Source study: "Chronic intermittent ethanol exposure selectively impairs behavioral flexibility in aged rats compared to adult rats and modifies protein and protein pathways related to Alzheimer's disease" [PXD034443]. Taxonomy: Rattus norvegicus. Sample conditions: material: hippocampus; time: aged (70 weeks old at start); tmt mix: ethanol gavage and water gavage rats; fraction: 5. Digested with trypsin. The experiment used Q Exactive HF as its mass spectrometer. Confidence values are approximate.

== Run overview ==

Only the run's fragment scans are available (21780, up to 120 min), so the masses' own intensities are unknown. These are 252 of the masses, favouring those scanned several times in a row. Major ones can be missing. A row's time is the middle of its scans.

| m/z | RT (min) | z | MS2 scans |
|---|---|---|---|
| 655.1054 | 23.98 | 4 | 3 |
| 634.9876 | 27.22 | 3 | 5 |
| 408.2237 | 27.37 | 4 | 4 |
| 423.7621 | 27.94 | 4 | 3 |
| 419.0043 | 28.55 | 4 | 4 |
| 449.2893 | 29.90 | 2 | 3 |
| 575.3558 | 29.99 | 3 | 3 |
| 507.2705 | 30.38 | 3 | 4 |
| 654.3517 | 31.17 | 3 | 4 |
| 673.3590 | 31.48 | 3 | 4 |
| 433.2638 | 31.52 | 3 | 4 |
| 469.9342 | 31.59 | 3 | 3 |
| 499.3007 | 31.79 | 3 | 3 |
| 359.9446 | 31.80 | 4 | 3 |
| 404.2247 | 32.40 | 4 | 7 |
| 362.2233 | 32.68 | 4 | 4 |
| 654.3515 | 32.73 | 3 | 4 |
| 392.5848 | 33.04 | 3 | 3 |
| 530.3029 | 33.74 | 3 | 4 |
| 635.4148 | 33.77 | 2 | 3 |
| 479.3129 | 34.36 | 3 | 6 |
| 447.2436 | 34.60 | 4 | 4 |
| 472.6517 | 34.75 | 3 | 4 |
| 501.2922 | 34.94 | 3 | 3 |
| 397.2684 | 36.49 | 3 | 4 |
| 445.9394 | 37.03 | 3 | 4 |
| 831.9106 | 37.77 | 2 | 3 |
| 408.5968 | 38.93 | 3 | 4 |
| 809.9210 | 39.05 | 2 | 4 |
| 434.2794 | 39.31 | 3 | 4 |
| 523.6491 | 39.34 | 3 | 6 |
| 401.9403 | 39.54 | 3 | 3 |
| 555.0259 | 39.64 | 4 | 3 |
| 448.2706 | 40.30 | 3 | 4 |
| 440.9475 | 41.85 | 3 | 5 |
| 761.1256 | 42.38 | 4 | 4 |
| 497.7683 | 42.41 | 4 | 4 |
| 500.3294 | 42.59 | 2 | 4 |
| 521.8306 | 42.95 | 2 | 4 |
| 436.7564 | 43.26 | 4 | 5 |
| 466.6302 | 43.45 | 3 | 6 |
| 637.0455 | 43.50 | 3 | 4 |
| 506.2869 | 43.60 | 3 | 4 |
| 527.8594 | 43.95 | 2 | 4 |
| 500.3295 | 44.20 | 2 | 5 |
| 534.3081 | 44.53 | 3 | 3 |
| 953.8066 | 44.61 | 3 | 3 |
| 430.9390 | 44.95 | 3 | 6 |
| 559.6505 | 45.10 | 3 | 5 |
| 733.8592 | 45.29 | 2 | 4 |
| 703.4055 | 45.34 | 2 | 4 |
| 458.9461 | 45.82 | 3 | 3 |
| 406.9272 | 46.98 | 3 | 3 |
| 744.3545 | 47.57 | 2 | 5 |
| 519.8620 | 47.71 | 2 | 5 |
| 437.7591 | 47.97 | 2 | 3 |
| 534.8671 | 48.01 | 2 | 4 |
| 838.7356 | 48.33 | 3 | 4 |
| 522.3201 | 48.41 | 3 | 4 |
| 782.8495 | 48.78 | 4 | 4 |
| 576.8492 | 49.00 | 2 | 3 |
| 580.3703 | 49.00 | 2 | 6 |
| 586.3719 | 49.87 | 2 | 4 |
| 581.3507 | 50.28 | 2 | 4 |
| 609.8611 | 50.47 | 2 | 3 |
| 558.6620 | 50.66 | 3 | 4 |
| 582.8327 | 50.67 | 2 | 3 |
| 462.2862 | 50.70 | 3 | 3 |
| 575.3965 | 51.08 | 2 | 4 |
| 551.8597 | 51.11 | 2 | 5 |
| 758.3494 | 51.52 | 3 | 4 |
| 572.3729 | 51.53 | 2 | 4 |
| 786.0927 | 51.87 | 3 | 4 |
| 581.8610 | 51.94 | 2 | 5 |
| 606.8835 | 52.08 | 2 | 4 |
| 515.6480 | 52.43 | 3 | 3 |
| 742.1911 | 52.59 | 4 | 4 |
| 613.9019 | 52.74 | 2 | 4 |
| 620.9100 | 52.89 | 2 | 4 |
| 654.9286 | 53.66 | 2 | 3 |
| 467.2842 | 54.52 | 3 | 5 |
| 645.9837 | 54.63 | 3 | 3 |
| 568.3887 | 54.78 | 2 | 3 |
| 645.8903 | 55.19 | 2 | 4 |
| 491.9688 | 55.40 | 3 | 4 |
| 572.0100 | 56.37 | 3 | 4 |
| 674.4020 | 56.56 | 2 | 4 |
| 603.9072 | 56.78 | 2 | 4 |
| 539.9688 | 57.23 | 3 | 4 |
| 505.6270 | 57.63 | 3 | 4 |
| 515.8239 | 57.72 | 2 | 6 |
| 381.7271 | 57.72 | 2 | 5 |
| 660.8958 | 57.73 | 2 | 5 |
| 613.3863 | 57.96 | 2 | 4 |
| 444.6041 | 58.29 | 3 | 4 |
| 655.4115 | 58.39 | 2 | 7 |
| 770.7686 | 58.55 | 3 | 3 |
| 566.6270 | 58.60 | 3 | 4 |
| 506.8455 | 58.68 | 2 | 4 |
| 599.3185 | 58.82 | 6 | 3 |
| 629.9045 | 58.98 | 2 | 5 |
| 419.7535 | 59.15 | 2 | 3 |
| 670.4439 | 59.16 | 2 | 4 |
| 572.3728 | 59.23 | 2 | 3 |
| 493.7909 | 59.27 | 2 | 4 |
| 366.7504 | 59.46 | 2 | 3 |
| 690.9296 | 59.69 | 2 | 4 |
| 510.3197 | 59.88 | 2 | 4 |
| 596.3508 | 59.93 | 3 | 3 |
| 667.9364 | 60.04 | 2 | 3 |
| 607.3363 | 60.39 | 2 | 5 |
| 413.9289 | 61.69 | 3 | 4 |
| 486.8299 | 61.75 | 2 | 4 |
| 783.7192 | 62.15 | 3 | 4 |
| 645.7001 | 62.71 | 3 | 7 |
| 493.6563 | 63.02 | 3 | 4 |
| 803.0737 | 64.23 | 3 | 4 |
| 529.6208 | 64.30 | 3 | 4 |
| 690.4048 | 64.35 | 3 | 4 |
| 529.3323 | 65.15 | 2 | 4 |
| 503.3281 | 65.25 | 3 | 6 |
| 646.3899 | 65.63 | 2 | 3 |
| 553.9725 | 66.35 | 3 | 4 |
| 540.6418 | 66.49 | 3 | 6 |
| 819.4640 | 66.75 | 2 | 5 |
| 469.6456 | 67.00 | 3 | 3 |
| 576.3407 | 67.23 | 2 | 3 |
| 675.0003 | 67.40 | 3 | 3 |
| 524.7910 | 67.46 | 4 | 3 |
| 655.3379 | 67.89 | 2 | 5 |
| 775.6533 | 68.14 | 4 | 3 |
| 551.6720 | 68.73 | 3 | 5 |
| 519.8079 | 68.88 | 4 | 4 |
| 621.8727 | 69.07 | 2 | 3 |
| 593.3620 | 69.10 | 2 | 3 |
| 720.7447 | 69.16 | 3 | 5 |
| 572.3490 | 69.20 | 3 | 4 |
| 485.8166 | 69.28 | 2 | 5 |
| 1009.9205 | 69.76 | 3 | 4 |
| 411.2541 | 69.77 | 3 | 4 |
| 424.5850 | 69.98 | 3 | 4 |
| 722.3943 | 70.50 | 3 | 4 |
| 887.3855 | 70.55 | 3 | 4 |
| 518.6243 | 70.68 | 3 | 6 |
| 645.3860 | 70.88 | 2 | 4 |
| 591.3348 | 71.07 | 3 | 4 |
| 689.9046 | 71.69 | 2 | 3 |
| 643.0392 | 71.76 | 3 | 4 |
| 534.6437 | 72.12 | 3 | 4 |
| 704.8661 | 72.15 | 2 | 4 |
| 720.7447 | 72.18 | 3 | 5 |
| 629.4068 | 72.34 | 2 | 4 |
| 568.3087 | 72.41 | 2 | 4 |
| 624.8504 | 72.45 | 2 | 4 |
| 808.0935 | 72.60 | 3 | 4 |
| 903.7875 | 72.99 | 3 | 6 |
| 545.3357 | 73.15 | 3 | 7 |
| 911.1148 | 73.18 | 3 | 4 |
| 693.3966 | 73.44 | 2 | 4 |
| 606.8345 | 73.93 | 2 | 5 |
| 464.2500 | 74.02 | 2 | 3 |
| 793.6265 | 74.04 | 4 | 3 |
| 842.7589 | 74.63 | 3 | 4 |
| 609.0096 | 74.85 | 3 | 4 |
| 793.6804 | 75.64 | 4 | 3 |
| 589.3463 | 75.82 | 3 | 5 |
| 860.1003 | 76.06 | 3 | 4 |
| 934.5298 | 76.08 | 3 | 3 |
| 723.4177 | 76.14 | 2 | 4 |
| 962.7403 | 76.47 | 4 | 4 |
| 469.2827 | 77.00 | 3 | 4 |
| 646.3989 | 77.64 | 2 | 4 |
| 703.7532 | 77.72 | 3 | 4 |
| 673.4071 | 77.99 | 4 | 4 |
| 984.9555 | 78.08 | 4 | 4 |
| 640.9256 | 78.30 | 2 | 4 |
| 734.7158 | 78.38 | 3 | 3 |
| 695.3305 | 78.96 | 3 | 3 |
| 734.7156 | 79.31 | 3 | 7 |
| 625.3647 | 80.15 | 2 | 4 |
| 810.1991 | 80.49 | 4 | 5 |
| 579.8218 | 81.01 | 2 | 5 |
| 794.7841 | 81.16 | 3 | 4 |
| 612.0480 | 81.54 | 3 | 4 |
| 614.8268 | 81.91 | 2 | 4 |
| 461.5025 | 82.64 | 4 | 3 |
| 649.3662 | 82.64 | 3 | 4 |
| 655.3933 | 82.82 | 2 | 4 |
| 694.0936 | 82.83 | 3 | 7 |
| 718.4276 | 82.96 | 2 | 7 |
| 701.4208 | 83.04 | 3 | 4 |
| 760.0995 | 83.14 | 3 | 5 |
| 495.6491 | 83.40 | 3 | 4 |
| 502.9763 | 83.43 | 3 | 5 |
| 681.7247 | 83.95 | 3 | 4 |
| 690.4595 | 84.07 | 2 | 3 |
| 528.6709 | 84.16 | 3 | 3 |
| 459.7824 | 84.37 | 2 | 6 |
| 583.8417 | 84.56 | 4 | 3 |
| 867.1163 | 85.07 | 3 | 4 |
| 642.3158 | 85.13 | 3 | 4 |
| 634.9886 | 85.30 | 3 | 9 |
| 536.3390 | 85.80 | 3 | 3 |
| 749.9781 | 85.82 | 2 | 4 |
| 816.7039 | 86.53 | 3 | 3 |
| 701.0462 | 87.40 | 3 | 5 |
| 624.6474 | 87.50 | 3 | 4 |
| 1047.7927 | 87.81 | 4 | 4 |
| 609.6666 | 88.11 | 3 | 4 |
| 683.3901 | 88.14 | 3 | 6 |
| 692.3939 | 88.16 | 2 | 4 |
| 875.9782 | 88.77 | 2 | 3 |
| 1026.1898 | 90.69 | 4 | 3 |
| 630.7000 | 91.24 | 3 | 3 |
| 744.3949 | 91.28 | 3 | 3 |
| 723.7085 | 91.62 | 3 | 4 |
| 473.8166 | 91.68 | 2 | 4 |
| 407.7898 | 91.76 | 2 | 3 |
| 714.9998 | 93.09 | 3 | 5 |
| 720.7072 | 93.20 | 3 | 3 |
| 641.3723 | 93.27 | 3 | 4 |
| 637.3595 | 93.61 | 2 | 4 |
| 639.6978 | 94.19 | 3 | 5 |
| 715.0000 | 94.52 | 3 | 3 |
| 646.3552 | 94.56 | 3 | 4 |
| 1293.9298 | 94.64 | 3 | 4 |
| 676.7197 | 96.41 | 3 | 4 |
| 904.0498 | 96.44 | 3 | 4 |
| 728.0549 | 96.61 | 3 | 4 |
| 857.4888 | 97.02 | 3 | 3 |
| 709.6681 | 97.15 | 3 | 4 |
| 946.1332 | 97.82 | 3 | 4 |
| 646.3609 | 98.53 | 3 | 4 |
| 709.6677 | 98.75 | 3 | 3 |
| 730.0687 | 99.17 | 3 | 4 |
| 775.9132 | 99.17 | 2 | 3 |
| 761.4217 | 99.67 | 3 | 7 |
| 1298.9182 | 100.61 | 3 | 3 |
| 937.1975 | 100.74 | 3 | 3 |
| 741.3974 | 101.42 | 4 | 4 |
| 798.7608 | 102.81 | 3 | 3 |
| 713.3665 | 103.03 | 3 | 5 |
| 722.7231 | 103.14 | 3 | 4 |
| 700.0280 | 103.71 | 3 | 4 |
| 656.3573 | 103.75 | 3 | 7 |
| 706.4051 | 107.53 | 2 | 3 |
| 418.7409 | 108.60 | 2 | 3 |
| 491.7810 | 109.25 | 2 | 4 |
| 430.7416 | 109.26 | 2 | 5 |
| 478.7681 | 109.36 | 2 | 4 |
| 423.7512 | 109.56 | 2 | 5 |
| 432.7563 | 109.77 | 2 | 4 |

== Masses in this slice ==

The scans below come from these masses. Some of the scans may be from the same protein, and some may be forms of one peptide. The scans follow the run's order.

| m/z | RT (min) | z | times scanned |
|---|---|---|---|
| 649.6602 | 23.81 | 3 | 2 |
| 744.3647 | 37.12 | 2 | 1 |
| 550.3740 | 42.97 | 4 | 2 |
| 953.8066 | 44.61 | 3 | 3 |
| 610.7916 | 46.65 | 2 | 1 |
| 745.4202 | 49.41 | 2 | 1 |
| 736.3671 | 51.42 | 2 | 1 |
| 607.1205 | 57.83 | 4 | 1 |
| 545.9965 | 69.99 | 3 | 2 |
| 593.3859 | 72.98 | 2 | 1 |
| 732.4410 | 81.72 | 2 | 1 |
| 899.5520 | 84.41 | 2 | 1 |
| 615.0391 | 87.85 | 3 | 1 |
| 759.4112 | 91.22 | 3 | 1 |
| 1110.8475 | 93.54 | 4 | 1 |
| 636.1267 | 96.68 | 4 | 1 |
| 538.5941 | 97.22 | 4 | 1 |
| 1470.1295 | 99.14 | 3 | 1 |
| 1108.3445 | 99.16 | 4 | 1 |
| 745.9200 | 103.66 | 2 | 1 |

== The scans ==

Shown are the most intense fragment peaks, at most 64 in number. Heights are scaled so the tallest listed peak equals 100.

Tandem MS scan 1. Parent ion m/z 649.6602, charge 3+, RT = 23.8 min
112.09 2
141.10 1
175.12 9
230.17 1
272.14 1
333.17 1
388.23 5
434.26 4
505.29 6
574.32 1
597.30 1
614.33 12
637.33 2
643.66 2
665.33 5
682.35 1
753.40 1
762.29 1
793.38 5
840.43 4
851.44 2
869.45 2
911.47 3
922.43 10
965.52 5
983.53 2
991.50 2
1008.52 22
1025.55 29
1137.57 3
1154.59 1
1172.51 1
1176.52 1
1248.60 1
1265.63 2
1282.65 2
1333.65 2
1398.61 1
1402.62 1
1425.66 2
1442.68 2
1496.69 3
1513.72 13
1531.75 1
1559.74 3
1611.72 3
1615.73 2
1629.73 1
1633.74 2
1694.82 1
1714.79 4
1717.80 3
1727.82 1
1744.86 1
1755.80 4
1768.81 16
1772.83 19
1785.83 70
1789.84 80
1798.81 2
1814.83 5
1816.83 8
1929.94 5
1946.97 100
Assigned peaks:
mz,ion
175.12,y1 +R
388.23,y3 +VN
614.33,y5 +PE
1025.55,y9
1154.59,y10 +E
1282.65,y11 +Q
1442.68,y12 +C[+57.0215]
1513.72,y13 +A
434.26,b1 +[+304.2071]-E
505.29,b2 +A
665.33,b3 +C[+57.0215]
793.38,b4 +Q
922.43,b5 +E
1333.65,b9
1559.74,b11 +PE
272.14,y2-NH3
597.30,y5-NH3
753.40,y6-NH3
840.43,y7-NH3
911.47,y8-NH3
1008.52,y9-NH3
1137.57,y10-NH3
1265.63,y11-NH3
1425.66,y12-NH3
1496.69,y13-NH3
637.33,a3
1531.75,a11
643.66,p-H2O³⁺
1946.97,p
112.09,Imm-R-NH3
Candidate peptides: {"[+304.2071]-EAC[+57.0215]QEPASRPEVNR": "secure, 99%"}

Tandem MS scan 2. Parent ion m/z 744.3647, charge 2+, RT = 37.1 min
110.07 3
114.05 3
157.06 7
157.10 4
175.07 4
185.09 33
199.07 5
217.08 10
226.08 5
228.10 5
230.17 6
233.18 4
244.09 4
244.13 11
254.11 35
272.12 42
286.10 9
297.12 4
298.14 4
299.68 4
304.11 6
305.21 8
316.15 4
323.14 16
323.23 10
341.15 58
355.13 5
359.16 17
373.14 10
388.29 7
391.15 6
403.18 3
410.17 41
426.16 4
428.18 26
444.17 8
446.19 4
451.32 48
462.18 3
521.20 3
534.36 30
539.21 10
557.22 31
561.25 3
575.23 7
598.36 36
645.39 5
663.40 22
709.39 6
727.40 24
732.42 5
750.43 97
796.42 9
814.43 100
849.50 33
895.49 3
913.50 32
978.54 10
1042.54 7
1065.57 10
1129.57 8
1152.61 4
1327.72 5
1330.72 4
Assigned peaks:
mz,ion
451.32,y1 +K[+304.2071]
598.36,y2 +M[+15.9949]
727.40,y3 +E
814.43,y4 +S
913.50,y5 +V
1042.54,y6 +E
1129.57,y7 +S
114.05,b1 +[+42.0106]-A
185.09,b2 +A
272.12,b3 +S
359.16,b4 +S
446.19,b5 +S
575.23,b6 +E
534.36,y2-CH4SO
663.40,y3-CH4SO
709.39,y3-H2O
750.43,y4-CH4SO
796.42,y4-H2O
849.50,y5-CH4SO
895.49,y5-H2O
978.54,y6-CH4SO
1065.57,y7-CH4SO
1152.61,y8-CH4SO
254.11,b3-H2O
341.15,b4-H2O
428.18,b5-H2O
557.22,b6-H2O
157.10,a2
244.13,a3
157.06,int(SS-H2O)
175.07,int(SS)
199.07,int(SE-H2O)
217.08,int(SE)
286.10,int(SSE-H2O)
298.14,int(SEV-H2O)
304.11,int(SSE)
316.15,int(SEV)
391.15,int(SSSE)
403.18,int(SSEV)
305.21,tag ion
Candidate peptides: {"[+42.0106]-AASSSEVSEM[+15.9949]K[+304.2071]": "secure, 99%"}

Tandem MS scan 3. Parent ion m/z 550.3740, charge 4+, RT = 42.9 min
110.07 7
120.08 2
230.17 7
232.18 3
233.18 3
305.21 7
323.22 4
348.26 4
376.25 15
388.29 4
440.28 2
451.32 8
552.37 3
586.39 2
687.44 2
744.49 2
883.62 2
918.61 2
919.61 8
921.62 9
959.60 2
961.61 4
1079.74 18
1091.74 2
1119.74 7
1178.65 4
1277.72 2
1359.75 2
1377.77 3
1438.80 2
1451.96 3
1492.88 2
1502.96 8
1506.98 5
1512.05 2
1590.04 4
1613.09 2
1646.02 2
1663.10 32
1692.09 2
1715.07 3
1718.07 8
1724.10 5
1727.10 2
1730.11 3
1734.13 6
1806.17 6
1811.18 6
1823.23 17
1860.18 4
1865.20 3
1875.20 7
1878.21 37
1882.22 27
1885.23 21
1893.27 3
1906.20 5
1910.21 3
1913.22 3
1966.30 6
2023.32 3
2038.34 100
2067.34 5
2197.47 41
Assigned peaks:
mz,ion
451.32,y1 +K[+304.2071]
883.62,y2 +K[+304.2071]
1079.74,y4 +PV
1512.05,y5 +K[+304.2071]
1613.09,y6 +T
1823.23,y8 +PL
376.25,b1 +[+304.2071]-A
586.39,b3 +PL
687.44,b4 +T
1119.74,b5 +K[+304.2071]
348.26,a1
1091.74,a5
305.21,tag ion
Candidate peptides: {"[+304.2071]-APLTK[+304.2071]PVK[+304.2071]K[+304.2071]": "secure, 99%"}

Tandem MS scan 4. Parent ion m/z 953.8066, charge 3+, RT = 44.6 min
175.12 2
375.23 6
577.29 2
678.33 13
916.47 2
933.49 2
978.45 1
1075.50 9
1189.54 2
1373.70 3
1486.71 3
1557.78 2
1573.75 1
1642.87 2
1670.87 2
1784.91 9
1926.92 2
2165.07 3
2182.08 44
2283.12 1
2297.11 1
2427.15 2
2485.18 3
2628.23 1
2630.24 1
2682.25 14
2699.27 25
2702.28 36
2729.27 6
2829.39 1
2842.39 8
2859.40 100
Assigned peaks:
mz,ion
175.12,y1 +R
375.23,y3 +LS
577.29,y5 +SD
978.45,y9
1075.50,y10 +P
1189.54,y11 +N
1486.71,y14 +PSL
1573.75,y15 +S
1926.92,y19
2182.08,y21 +VR
2297.11,y22 +D
678.33,b3 +[+304.2071]-EED
933.49,b5 +VR
1373.70,b10
1557.78,b12 +PS
1670.87,b13 +L
1784.91,b14 +N
2283.12,b19
2485.18,b21 +SD
2165.07,y21-NH3
916.47,b5-NH3
1642.87,a13
2859.40,p
Candidate peptides: {"[+304.2071]-EEDVRPNAASPSLNPGSQESDLSR": "secure, 99%"}

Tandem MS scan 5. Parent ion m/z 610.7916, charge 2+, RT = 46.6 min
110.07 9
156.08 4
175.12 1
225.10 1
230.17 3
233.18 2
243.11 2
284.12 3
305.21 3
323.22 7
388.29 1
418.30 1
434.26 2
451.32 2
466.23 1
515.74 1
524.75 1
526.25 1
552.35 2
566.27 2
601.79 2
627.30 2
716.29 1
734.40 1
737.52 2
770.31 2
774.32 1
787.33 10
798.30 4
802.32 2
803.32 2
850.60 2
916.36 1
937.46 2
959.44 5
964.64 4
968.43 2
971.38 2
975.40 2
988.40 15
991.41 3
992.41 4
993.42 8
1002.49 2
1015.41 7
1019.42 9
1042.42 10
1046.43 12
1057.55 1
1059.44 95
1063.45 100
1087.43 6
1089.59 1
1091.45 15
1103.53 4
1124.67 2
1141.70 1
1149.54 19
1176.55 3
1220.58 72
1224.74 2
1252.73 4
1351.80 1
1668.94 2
Assigned peaks:
mz,ion
526.25,y5
627.30,y6 +T
787.33,y7 +C[+57.0215]
434.26,b1 +[+304.2071]-E
959.44,b5
601.79,p-H2O²⁺
1220.58,p
305.21,tag ion
Candidate peptides: {"[+304.2071]-EC[+57.0215]TIEATA plus a sodium ion in place of a proton (+21.982 Da), site not determined": "uncertain, 40%"}

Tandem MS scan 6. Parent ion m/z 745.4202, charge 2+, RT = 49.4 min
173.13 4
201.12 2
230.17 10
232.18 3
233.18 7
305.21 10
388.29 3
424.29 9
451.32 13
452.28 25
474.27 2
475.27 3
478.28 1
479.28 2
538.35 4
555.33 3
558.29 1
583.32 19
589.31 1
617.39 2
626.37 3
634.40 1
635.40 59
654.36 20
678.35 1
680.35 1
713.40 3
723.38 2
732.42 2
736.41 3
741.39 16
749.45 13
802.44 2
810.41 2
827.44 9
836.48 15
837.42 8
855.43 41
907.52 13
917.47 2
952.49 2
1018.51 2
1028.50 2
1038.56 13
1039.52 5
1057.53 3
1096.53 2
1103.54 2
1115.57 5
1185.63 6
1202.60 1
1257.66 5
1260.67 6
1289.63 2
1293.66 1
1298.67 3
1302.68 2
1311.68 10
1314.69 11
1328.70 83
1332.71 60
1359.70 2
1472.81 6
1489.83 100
Assigned peaks:
mz,ion
451.32,y1 +K[+304.2071]
538.35,y2 +S
635.40,y3 +P
749.45,y4 +N
836.48,y5 +S
907.52,y6 +A
1038.56,y7 +M
452.28,b1 +[+304.2071]-F
583.32,b2 +M
654.36,b3 +A
741.39,b4 +S
855.43,b5 +N
952.49,b6 +P
1039.52,b7 +S
617.39,y3-H2O
732.42,y4-NH3
723.38,b4-H2O
837.42,b5-H2O
424.29,a1
555.33,a2
626.37,a3
713.40,a4
827.44,a5
736.41,p-H2O²⁺
1489.83,p
305.21,tag ion
Candidate peptides: {"[+304.2071]-FMASNPSK[+304.2071]": "secure, 99%"}

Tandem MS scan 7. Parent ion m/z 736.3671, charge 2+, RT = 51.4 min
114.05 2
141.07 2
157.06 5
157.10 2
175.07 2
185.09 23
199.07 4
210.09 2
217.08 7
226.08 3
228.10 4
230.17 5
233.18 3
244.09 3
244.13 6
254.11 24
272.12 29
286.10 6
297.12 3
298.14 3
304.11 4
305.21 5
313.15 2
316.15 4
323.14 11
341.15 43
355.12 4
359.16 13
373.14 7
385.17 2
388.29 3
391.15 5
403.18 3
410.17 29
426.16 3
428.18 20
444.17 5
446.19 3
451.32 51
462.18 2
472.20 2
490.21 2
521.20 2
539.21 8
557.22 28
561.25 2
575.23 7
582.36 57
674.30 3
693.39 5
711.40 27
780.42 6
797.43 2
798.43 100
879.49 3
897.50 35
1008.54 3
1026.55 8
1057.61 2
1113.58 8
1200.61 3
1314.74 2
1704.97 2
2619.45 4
Compared with scan 2, this peptide measures about 16.00 Da lighter. Recurring here: that scan's b1, b2, b3, b4, b5, b6 and y1. Shifted by that mass: scan 2's y2 to 582.36, y3 to 711.40, y4 to 798.43, y5 to 897.50, y6 to 1026.55.
Assigned peaks:
mz,ion
451.32,y1 +K[+304.2071]
582.36,y2 +M
711.40,y3 +E
798.43,y4 +S
897.50,y5 +V
1026.55,y6 +E
1113.58,y7 +S
1200.61,y8 +S
114.05,b1 +[+42.0106]-A
185.09,b2 +A
272.12,b3 +S
359.16,b4 +S
446.19,b5 +S
575.23,b6 +E
674.30,b7 +V
693.39,y3-H2O
780.42,y4-H2O
879.49,y5-H2O
1008.54,y6-H2O
254.11,b3-H2O
341.15,b4-H2O
428.18,b5-H2O
557.22,b6-H2O
157.10,a2
244.13,a3
157.06,int(SS-H2O)
175.07,int(SS)
199.07,int(SE-H2O)
217.08,int(SE)
286.10,int(SSE-H2O)
298.14,int(SEV-H2O)
304.11,int(SSE)
316.15,int(SEV)
403.18,int(SSEV)
305.21,tag ion
Candidate peptides: {"[+42.0106]-AASSSEVSEMK[+304.2071]": "secure, 99%"}

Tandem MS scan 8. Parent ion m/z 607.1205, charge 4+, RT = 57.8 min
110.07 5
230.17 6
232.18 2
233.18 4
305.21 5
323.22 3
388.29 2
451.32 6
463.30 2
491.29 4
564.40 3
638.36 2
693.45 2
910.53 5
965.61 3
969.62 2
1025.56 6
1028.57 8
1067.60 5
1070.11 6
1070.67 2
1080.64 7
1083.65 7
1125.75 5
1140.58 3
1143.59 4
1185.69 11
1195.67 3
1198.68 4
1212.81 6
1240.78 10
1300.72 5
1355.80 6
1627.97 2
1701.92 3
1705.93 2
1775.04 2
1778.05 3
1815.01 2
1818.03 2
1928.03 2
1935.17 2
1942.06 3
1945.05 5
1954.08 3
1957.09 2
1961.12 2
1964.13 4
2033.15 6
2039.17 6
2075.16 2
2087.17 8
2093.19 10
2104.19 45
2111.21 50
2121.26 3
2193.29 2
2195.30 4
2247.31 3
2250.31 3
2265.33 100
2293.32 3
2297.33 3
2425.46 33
Assigned peaks:
mz,ion
451.32,y1 +K[+304.2071]
564.40,y2 +I
693.45,y3 +E
1125.75,y4 +K[+304.2071]
1240.78,y5 +D
1355.80,y6 +N[+0.9840]
1935.17,y8 +FK[+304.2071]
491.29,b1 +[+304.2071]-W
638.36,b2 +F
1070.67,b3 +K[+304.2071]
1185.69,b4 +N[+0.9840]
1300.72,b5 +D
463.30,a1
2425.46,p
305.21,tag ion
Candidate peptides: {"[+304.2071]-WFK[+304.2071]N[+0.9840]DK[+304.2071]EIK[+304.2071]": "probable, 90%"}

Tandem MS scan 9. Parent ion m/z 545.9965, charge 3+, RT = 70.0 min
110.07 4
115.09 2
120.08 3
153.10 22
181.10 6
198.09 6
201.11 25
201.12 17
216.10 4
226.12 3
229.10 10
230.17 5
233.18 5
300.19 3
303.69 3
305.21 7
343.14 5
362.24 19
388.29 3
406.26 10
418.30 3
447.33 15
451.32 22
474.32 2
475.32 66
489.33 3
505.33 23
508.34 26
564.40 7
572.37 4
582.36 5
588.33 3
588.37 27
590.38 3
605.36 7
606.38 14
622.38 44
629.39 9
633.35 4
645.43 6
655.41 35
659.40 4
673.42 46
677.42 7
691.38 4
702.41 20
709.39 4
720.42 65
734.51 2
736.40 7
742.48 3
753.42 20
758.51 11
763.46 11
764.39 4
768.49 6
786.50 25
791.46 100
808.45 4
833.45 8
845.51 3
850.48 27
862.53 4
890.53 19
Assigned peaks:
mz,ion
451.32,y1 +K[+304.2071]
508.34,y2 +G
622.38,y3 +N
753.42,y4 +M
850.48,y5 +P
362.24,b1 +[+304.2071]-G
475.32,b2 +I
572.37,b3 +P
673.42,b4 +T
786.50,b5 +L
605.36,y3-NH3
736.40,y4-NH3
833.45,y5-NH3
655.41,b4-H2O
768.49,b5-H2O
447.33,a2
645.43,a4
758.51,a5
201.11,int(PM-CO)
229.10,int(PM)
343.14,int(PMN)
305.21,tag ion
Candidate peptides: {"[+304.2071]-GIPTLPMNGK[+304.2071]": "secure, 99%"}

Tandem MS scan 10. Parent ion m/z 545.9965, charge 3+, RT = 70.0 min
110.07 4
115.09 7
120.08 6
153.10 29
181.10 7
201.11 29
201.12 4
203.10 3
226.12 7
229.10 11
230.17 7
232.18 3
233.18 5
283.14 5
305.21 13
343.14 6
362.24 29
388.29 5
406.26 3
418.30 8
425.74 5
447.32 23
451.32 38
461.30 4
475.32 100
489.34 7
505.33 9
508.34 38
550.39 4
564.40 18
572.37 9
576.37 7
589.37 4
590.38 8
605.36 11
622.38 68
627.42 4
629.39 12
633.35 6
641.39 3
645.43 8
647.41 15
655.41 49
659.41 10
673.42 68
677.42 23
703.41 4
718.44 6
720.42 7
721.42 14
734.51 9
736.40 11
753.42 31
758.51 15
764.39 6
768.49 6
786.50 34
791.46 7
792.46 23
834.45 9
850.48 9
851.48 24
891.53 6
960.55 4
The same precursor as scan 9 and at about the same time. The peaks in common include scan 9's b3, b4, b5, y1, y2, y3, y4 and y5.
Assigned peaks:
mz,ion
451.32,y1 +K[+304.2071]
508.34,y2 +G
622.38,y3 +N
753.42,y4 +M
850.48,y5 +P
425.74,y5²⁺
362.24,b1 +[+304.2071]-G
475.32,b2 +I
572.37,b3 +P
673.42,b4 +T
786.50,b5 +L
605.36,y3-NH3
736.40,y4-NH3
655.41,b4-H2O
768.49,b5-H2O
447.32,a2
645.43,a4
758.51,a5
201.11,int(PM-CO)
229.10,int(PM)
343.14,int(PMN)
305.21,tag ion
Candidate peptides: {"[+304.2071]-GIPTLPMNGK[+304.2071]": "secure, 99%"}

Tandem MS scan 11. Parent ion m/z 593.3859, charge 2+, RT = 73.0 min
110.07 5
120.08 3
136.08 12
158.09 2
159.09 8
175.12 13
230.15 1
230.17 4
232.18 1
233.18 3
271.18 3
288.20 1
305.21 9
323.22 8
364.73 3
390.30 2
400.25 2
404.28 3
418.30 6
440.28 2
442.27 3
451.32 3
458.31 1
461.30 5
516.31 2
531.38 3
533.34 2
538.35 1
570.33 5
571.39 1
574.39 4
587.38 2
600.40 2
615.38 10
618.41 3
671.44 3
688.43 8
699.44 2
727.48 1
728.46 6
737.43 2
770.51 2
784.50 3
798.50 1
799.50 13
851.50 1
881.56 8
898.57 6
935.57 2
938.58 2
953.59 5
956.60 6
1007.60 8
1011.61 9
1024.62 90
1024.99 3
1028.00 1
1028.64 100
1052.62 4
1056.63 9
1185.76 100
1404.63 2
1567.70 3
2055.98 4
Assigned peaks:
mz,ion
175.12,y1 +R
288.20,y2 +L
458.31,y4 +AV
571.39,y5 +L
727.48,y7 +GV
784.50,y8 +G
516.31,b3 +[+304.2071]-PGG
615.38,b4 +V
728.46,b5 +L
799.50,b6 +A
898.57,b7 +V
158.09,y1-NH3
271.18,y2-NH3
587.38,a4
1185.76,p
305.21,tag ion
Candidate peptides: {"[+304.2071]-PGGVLAVLR": "probable, 90%"}

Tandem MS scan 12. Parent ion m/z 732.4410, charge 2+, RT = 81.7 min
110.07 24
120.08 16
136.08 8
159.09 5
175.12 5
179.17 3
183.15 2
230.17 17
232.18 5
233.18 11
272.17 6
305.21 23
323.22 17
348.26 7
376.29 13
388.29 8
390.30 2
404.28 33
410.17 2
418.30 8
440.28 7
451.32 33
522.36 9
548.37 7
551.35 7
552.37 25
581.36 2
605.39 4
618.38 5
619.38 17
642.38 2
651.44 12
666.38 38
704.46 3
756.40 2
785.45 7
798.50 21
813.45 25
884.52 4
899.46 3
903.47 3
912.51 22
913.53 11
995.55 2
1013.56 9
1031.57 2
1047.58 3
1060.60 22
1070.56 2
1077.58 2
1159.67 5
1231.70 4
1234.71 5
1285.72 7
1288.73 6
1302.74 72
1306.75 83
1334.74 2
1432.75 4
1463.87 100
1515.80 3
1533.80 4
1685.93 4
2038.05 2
Assigned peaks:
mz,ion
451.32,y1 +K[+304.2071]
552.37,y2 +T
651.44,y3 +V
798.50,y4 +F
913.53,y5 +D
1060.60,y6 +F
404.28,b1 +[+304.2071]-V
551.35,b2 +F
666.38,b3 +D
813.45,b4 +F
912.51,b5 +V
1013.56,b6 +T
995.55,b6-H2O
376.29,a1
785.45,a4
884.52,a5
1463.87,p
410.17,int(FDF)
120.08,Imm-F
305.21,tag ion
Candidate peptides: {"[+304.2071]-VFDFVTK[+304.2071]": "secure, 99%"}

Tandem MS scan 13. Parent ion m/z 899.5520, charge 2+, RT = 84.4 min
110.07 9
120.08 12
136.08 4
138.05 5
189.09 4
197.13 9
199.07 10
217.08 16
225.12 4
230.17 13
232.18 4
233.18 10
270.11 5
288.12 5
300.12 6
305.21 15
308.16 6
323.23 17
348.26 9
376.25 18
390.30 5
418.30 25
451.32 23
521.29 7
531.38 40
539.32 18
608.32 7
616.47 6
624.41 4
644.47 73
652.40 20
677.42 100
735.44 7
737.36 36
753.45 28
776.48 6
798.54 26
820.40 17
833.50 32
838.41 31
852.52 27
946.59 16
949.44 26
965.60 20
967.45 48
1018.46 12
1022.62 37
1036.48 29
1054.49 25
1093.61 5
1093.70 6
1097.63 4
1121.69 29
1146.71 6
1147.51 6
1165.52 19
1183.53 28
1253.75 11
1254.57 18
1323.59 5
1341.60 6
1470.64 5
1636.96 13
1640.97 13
Assigned peaks:
mz,ion
451.32,y1 +K[+304.2071]
677.42,y3 +PE
776.48,y4 +V
833.50,y5 +G
946.59,y6 +L
1146.71,y8 +TV
376.25,b1 +[+304.2071]-A
539.32,b2 +Y
652.40,b3 +L
753.45,b4 +T
852.52,b5 +V
965.60,b6 +L
1022.62,b7 +G
1121.69,b8 +V
735.44,b4-H2O
348.26,a1
624.41,a3
1093.70,a8
136.08,Imm-Y
305.21,tag ion
Candidate peptides: {"[+304.2071]-AYLTVLGVPEK[+304.2071]": "secure, 99%"}

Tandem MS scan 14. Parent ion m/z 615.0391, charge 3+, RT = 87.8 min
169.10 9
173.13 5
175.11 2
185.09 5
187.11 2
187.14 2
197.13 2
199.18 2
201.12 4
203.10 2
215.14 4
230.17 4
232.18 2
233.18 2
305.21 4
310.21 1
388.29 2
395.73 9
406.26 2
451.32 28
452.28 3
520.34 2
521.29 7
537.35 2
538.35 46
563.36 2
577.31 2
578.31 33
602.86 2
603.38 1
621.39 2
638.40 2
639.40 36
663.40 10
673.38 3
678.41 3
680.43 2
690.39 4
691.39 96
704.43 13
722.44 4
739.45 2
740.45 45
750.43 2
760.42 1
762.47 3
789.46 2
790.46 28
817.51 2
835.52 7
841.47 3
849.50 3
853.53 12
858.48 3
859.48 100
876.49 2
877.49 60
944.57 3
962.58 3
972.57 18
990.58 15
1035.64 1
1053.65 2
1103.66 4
Assigned peaks:
mz,ion
451.32,y1 +K[+304.2071]
538.35,y2 +S
639.40,y3 +T
740.45,y4 +T
853.53,y5 +L
1053.65,y7 +SL
406.26,b1 +[+304.2071]-T
521.29,b2 +D
578.31,b3 +G
691.39,b4 +L
790.46,b5 +V
877.49,b6 +S
990.58,b7 +L
1103.66,b8 +L
520.34,y2-H2O
621.39,y3-H2O
722.44,y4-H2O
835.52,y5-H2O
1035.64,y7-H2O
673.38,b4-H2O
859.48,b6-H2O
972.57,b7-H2O
663.40,a4
762.47,a5
849.50,a6
962.58,a7
169.10,int(VS-H2O)
173.13,int(SL-CO)
175.11,int(TT-CO)
185.09,int(TT-H2O)
187.11,int(VS)
187.14,int(LT-CO)
197.13,int(LT-H2O)
201.12,int(SL)
203.10,int(TT)
215.14,int(LT)
305.21,tag ion
Candidate peptides: {"[+304.2071]-TDGLVSLLTTSK[+304.2071]": "secure, 99%"}

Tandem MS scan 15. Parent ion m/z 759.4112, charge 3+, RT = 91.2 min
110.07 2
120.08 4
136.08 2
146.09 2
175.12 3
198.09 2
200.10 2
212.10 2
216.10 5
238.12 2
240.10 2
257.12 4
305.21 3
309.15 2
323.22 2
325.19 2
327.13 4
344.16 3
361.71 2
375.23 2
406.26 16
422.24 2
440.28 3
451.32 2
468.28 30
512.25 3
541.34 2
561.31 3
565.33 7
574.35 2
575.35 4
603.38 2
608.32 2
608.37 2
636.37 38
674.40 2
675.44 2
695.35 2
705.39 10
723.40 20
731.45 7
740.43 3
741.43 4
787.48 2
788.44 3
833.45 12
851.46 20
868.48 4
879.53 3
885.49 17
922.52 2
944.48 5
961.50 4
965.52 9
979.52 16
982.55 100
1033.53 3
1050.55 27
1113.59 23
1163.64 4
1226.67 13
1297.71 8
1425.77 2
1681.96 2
Assigned peaks:
mz,ion
175.12,y1 +R
375.23,y3 +SL
561.31,y4 +W
674.40,y5 +L
788.44,y6 +N
885.49,y7 +P
982.55,y8 +P
1113.59,y9 +M
1226.67,y10 +L
1297.71,y11 +A
1425.77,y12 +Q
468.28,b1 +[+304.2071]-Y
565.33,b2 +P
636.37,b3 +A
723.40,b4 +S
851.46,b5 +Q
979.52,b6 +Q
1050.55,b7 +A
1163.64,b8 +L
965.52,y8-NH3
705.39,b4-H2O
833.45,b5-H2O
961.50,b6-H2O
1033.53,b7-NH3
440.28,a1
608.37,a3
198.09,int(SQ-H2O)
200.10,int(QA)
212.10,int(PN)
216.10,int(SQ)
257.12,int(QQ)
309.15,int(PPN)
325.19,int(PNL)
344.16,int(SQQ)
422.24,int(PPNL)
512.25,int(PASQQ)
608.32,int(PPNLW)
695.35,int(PPNLWS)
136.08,Imm-Y
305.21,tag ion
Candidate peptides: {"[+304.2071]-YPASQQALMPPNLWSLR": "secure, 99%"}

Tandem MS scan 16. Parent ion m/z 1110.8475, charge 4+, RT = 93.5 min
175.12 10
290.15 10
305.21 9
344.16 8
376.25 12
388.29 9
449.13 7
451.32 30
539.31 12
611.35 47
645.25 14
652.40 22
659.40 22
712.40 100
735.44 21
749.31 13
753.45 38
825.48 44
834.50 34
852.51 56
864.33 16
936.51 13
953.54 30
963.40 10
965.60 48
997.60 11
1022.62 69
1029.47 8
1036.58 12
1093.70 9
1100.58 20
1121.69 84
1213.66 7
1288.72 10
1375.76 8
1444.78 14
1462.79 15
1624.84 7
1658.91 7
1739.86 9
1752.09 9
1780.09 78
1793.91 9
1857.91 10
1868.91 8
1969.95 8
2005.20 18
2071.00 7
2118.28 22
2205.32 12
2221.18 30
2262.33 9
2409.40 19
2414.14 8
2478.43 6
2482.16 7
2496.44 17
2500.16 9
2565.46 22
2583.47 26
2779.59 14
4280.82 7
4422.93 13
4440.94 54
Against scan 13, this peptide measures about 2642.27 Da heavier. Recurring here: scan 13's b2, b3, b4, b5, b6, b7, b8 and y1.
Assigned peaks:
mz,ion
451.32,y1 +K[+304.2071]
611.35,y2 +C[+57.0215]
712.40,y3 +T
825.48,y4 +L
953.54,y5 +Q
1100.58,y6 +M[+15.9949]
1213.66,y7 +L
1857.91,y13
376.25,b1 +[+304.2071]-A
539.31,b2 +Y
652.40,b3 +L
753.45,b4 +T
852.51,b5 +V
965.60,b6 +L
1022.62,b7 +G
1121.69,b8 +V
1780.09,b11 +PEK[+304.2071]
2005.20,b13 +PQ
2118.28,b14 +I
2205.32,b15 +S
2262.33,b16 +G
2409.40,b17 +F
2496.44,b18 +S
2583.47,b19 +S
2779.59,b21 +PV
936.51,y5-NH3
1036.58,y6-CH4SO
1793.91,y13-CH4SO
735.44,b4-H2O
834.50,b5-H2O
2478.43,b18-H2O
2565.46,b19-H2O
1093.70,a8
1752.09,a11
344.16,int(PVM[+15.9949])
449.13,int(M[+15.9949]EGD)
645.25,int(PVM[+15.9949]EGD)
659.40,int(PEK[+304.2071])
997.60,int(PEK[+304.2071]PQI)
305.21,tag ion
Candidate peptides: {"[+304.2071]-AYLTVLGVPEK[+304.2071]PQISGFSSPVM[+15.9949]EGDLM[+15.9949]QLTC[+57.0215]K[+304.2071]": "secure, 99%"}

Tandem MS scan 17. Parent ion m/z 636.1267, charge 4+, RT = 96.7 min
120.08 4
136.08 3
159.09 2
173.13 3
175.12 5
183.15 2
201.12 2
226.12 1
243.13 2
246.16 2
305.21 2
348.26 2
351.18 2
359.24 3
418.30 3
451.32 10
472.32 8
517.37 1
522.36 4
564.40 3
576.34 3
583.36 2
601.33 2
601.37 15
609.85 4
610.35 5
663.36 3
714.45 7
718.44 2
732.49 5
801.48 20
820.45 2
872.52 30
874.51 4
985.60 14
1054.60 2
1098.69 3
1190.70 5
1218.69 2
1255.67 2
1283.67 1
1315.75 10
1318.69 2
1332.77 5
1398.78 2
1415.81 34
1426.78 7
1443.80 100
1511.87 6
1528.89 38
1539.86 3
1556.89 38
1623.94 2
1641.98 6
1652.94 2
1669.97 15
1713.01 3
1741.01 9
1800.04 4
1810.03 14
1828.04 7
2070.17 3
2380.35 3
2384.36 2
Assigned peaks:
mz,ion
175.12,y1 +R
246.16,y2 +A
359.24,y3 +L
472.32,y4 +L
601.37,y5 +E
714.45,y6 +I
801.48,y7 +S
872.52,y8 +A
985.60,y9 +L
1098.69,y10 +I
576.34,b2 +[+304.2071]-RD
1218.69,b7
609.85,b7²⁺
1315.75,b8 +P
1443.80,b9 +Q
1556.89,b10 +I
1669.97,b11 +L
1741.01,b12 +A
1828.04,b13 +S
2070.17,b15 +IE
583.36,y5-H2O
1054.60,b6-NH3
601.33,b7-NH3²⁺
1426.78,b9-NH3
1539.86,b10-NH3
1652.94,b11-NH3
1810.03,b13-H2O
1190.70,a7
1415.81,a9
1528.89,a10
1641.98,a11
1713.01,a12
1800.04,a13
173.13,int(SI-CO)
201.12,int(SI)
226.12,int(PQ)
243.13,int(IE)
120.08,Imm-F
305.21,tag ion
610.35,b7²⁺+i
Candidate peptides: {"[+304.2071]-RDERPLFPQILASIELLAR": "secure, 99%"}

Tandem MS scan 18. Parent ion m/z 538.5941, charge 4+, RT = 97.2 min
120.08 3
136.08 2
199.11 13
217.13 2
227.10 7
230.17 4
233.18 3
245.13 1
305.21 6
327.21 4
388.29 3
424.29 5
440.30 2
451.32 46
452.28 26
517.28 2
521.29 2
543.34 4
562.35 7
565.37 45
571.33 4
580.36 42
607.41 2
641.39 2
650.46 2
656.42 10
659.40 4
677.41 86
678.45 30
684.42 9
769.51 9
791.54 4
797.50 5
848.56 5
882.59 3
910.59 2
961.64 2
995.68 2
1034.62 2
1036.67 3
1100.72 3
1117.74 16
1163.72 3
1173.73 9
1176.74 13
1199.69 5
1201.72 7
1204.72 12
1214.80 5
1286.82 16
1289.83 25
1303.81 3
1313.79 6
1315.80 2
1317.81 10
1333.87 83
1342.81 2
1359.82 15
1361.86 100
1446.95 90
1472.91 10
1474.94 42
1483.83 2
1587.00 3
Assigned peaks:
mz,ion
451.32,y1 +K[+304.2071]
580.36,y2 +E
677.41,y3 +P
1034.62,y6 +PFI
1303.81,y8 +LR
1587.00,y11 +LLG
452.28,b1 +[+304.2071]-F
565.37,b2 +L
678.45,b3 +L
791.54,b4 +L
848.56,b5 +G
961.64,b6 +L
1117.74,b7 +R
1214.80,b8 +P
1361.86,b9 +F
1474.94,b10 +I
562.35,y2-H2O
659.40,y3-H2O
1342.81,y9-H2O
1100.72,b7-NH3
424.29,a1
650.46,a3
1333.87,a9
1446.95,a10
199.11,int(PE-CO)
217.13,int(PF-CO)
227.10,int(PE)
245.13,int(PF)
327.21,int(GLR)
440.30,int(LGLR)
120.08,Imm-F
305.21,tag ion
Candidate peptides: {"[+304.2071]-FLLLGLRPFIPEK[+304.2071]": "secure, 99%"}

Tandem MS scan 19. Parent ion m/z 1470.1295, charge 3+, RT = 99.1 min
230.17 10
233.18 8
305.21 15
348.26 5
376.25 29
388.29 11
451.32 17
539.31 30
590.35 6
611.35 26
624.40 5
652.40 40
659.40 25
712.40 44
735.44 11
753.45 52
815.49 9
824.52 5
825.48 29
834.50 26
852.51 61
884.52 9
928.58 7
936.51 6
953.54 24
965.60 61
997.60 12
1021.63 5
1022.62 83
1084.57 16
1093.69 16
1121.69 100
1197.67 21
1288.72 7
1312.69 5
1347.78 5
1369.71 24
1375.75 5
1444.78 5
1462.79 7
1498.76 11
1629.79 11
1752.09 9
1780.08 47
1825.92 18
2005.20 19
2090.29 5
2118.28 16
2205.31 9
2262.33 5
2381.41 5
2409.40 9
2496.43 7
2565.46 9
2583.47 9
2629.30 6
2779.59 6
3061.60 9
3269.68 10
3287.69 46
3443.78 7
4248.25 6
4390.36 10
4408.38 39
Compared with scan 16, this peptide measures about 31.99 Da lighter. Shared peaks include that scan's b18, b19, b21, y1, y2, y3, y4 and y5. Moved by the same mass: scan 16's y13 to 1825.92.
Assigned peaks:
mz,ion
451.32,y1 +K[+304.2071]
611.35,y2 +C[+57.0215]
712.40,y3 +T
825.48,y4 +L
953.54,y5 +Q
1084.57,y6 +M
1197.67,y7 +L
1312.69,y8 +D
1369.71,y9 +G
1498.76,y10 +E
1629.79,y11 +M
1825.92,y13 +PV
2629.30,y21
3061.60,y22 +K[+304.2071]
3287.69,y24 +PE
3443.78,y26 +GV
376.25,b1 +[+304.2071]-A
539.31,b2 +Y
652.40,b3 +L
753.45,b4 +T
852.51,b5 +V
965.60,b6 +L
1022.62,b7 +G
1121.69,b8 +V
1347.78,b10 +PE
1780.08,b11 +K[+304.2071]
2005.20,b13 +PQ
2118.28,b14 +I
2205.31,b15 +S
2262.33,b16 +G
2409.40,b17 +F
2496.43,b18 +S
2583.47,b19 +S
2779.59,b21 +PV
936.51,y5-NH3
3269.68,y24-H2O
735.44,b4-H2O
834.50,b5-H2O
2565.46,b19-H2O
348.26,a1
624.40,a3
824.52,a5
1093.69,a8
1752.09,a11
2090.29,a14
2381.41,a17
4408.38,p
659.40,int(PEK[+304.2071])
884.52,int(PEK[+304.2071]PQ)
997.60,int(PEK[+304.2071]PQI)
305.21,tag ion
Candidate peptides: {"[+304.2071]-AYLTVLGVPEK[+304.2071]PQISGFSSPVMEGDLMQLTC[+57.0215]K[+304.2071]": "secure, 99%"}

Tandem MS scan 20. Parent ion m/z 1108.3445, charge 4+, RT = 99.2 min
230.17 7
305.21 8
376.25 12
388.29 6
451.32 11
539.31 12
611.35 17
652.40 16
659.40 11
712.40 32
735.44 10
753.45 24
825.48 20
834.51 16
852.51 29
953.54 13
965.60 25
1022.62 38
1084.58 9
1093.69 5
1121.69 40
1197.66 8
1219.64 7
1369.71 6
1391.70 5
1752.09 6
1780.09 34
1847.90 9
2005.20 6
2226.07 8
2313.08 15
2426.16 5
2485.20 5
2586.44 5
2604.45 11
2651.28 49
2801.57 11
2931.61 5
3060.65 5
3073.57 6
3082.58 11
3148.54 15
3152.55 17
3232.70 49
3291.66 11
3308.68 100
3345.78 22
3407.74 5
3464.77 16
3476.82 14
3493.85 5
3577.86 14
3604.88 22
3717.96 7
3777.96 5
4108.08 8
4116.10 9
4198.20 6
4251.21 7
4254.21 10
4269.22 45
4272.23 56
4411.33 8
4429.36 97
Against scan 19, this peptide measures about 21.98 Da heavier. Recurring here: that scan's y1, y2, y3, y4, y5, y6, y7 and y9. Moved by the same mass: that scan's y13 to 1847.90, y21 to 2651.28.
Assigned peaks:
mz,ion
451.32,y1 +K[+304.2071]
611.35,y2 +C[+57.0215]
712.40,y3 +T
825.48,y4 +L
953.54,y5 +Q
1084.58,y6 +M
1197.66,y7 +L
1369.71,y9 +GD
1847.90,y13
2226.07,y17
2313.08,y18 +S
2426.16,y19 +I
2651.28,y21 +PQ
376.25,b1 +[+304.2071]-A
539.31,b2 +Y
652.40,b3 +L
753.45,b4 +T
852.51,b5 +V
965.60,b6 +L
1022.62,b7 +G
1121.69,b8 +V
1780.09,b11 +PEK[+304.2071]
2005.20,b13 +PQ
3291.66,y24-H2O
735.44,b4-H2O
834.51,b5-H2O
1093.69,a8
1752.09,a11
659.40,int(PEK[+304.2071])
305.21,tag ion
Candidate peptides: {"[+304.2071]-AYLTVLGVPEK[+304.2071]PQISGFSSPVMEGDLMQLTC[+57.0215]K[+304.2071], carrying a sodium ion in place of a proton (+21.982 Da) at an undetermined site": "probable, 90%"}

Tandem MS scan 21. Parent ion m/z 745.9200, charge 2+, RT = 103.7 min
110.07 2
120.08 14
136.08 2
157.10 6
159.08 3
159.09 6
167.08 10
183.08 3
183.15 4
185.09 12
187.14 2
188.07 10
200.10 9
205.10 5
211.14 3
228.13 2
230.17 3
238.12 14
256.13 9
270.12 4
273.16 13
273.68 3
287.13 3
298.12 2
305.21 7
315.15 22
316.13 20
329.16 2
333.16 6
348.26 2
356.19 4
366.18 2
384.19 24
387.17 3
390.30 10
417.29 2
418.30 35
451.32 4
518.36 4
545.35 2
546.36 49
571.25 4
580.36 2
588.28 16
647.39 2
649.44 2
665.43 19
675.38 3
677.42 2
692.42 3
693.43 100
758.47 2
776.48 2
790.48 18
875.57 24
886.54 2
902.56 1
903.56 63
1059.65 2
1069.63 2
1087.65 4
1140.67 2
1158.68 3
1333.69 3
Assigned peaks:
mz,ion
205.10,y1 +W
333.16,y2 +Q
588.28,y5 +PSA
418.30,b1 +[+304.2071]-L
546.36,b2 +Q
693.43,b3 +F
790.48,b4 +P
903.56,b5 +L
1087.65,b7 +PS
1158.68,b8 +A
315.15,y2-H2O
316.13,y2-NH3
387.17,y3-NH3
571.25,y5-NH3
886.54,b5-NH3
1069.63,b7-H2O
1140.67,b8-H2O
390.30,a1
518.36,a2
665.43,a3
875.57,a5
1059.65,a7
157.10,int(PS-CO)
159.08,int(SA)
167.08,int(PS-H2O)
183.15,int(PL-CO)
185.09,int(PS)
200.10,int(AQ)
211.14,int(PL)
238.12,int(PSA-H2O)
256.13,int(PSA)
287.13,int(SAQ)
384.19,int(PSAQ)
120.08,Imm-F
159.09,Imm-W
305.21,tag ion
Candidate peptides: {"[+304.2071]-LQFPLPSAQW": "secure, 99%"}

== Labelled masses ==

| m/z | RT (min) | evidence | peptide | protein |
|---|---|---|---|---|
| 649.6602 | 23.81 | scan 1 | [+304.2071]-EAC[+57.0215]QEPASRPEVNR | Prrt2 |
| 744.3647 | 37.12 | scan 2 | [+42.0106]-AASSSEVSEM[+15.9949]K[+304.2071] | Prrt2 |
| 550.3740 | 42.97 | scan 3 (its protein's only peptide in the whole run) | [+304.2071]-APLTK[+304.2071]PVK[+304.2071]K[+304.2071] | Cend1 (rests on one peptide) |
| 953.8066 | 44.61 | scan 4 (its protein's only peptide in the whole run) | [+304.2071]-EEDVRPNAASPSLNPGSQESDLSR | Arhgap27 (rests on one peptide) |
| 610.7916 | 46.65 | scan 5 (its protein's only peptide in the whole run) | [+304.2071]-EC[+57.0215]TIEATA, carrying a sodium ion in place of a proton (+21.982 Da) at an undetermined site (only a guess) | Cnbp, if the peptide is right (rests on one peptide) |
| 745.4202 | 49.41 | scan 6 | [+304.2071]-FMASNPSK[+304.2071] | Scn2a (or a close relative) |
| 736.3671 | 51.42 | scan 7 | [+42.0106]-AASSSEVSEMK[+304.2071] | Prrt2 |
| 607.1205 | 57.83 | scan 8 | [+304.2071]-WFK[+304.2071]N[+0.9840]DK[+304.2071]EIK[+304.2071] | Cadm2 |
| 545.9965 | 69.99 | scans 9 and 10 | [+304.2071]-GIPTLPMNGK[+304.2071] | Scn2a |
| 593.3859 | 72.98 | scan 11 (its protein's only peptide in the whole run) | [+304.2071]-PGGVLAVLR | Comtd1 (rests on one peptide) |
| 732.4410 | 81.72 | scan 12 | [+304.2071]-VFDFVTK[+304.2071] | Scn2a |
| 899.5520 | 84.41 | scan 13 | [+304.2071]-AYLTVLGVPEK[+304.2071] | Cadm2 |
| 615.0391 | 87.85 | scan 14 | [+304.2071]-TDGLVSLLTTSK[+304.2071] | Galk1 |
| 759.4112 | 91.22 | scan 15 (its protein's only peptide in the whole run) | [+304.2071]-YPASQQALMPPNLWSLR | Begain (rests on one peptide) |
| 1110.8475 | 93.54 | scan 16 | [+304.2071]-AYLTVLGVPEK[+304.2071]PQISGFSSPVM[+15.9949]EGDLM[+15.9949]QLTC[+57.0215]K[+304.2071] | Cadm2 |
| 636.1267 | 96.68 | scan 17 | [+304.2071]-RDERPLFPQILASIELLAR | Braf |
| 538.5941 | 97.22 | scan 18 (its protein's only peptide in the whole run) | [+304.2071]-FLLLGLRPFIPEK[+304.2071] | Ccm2 (rests on one peptide) |
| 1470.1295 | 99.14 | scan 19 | [+304.2071]-AYLTVLGVPEK[+304.2071]PQISGFSSPVMEGDLMQLTC[+57.0215]K[+304.2071] | Cadm2 |
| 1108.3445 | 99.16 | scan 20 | [+304.2071]-AYLTVLGVPEK[+304.2071]PQISGFSSPVMEGDLMQLTC[+57.0215]K[+304.2071] plus a sodium ion in place of a proton (+21.982 Da), site not determined | Cadm2 |
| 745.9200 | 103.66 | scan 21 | [+304.2071]-LQFPLPSAQW | Galk1 |

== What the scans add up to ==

- Scans 1, 2 and 7: 2 peptides of Proline-rich transmembrane protein 2 (Prrt2, D3ZFB6). These scans cover residues 2-12 and 103-116 of its 344 residues.
- Scans 6, 9, 10 and 12: 3 peptides of Sodium channel protein type 2 subunit alpha (Scn2a, P04775). These scans cover residues 634-643, 1524-1530 and 1883-1890 of its 2005 residues. 1 of the peptides could also come from a close relative.
- Scans 8, 13, 16, 19 and 20: 3 peptides of Cell adhesion molecule 2 (Cadm2, Q1WIM2). These scans cover residues 116-147 and 159-167 of its 435 residues.
- Scans 14 and 21: 2 peptides of Galactokinase (Galk1, A0A8I6ARU6). These scans cover residues 69-80 and 88-97 of its 441 residues.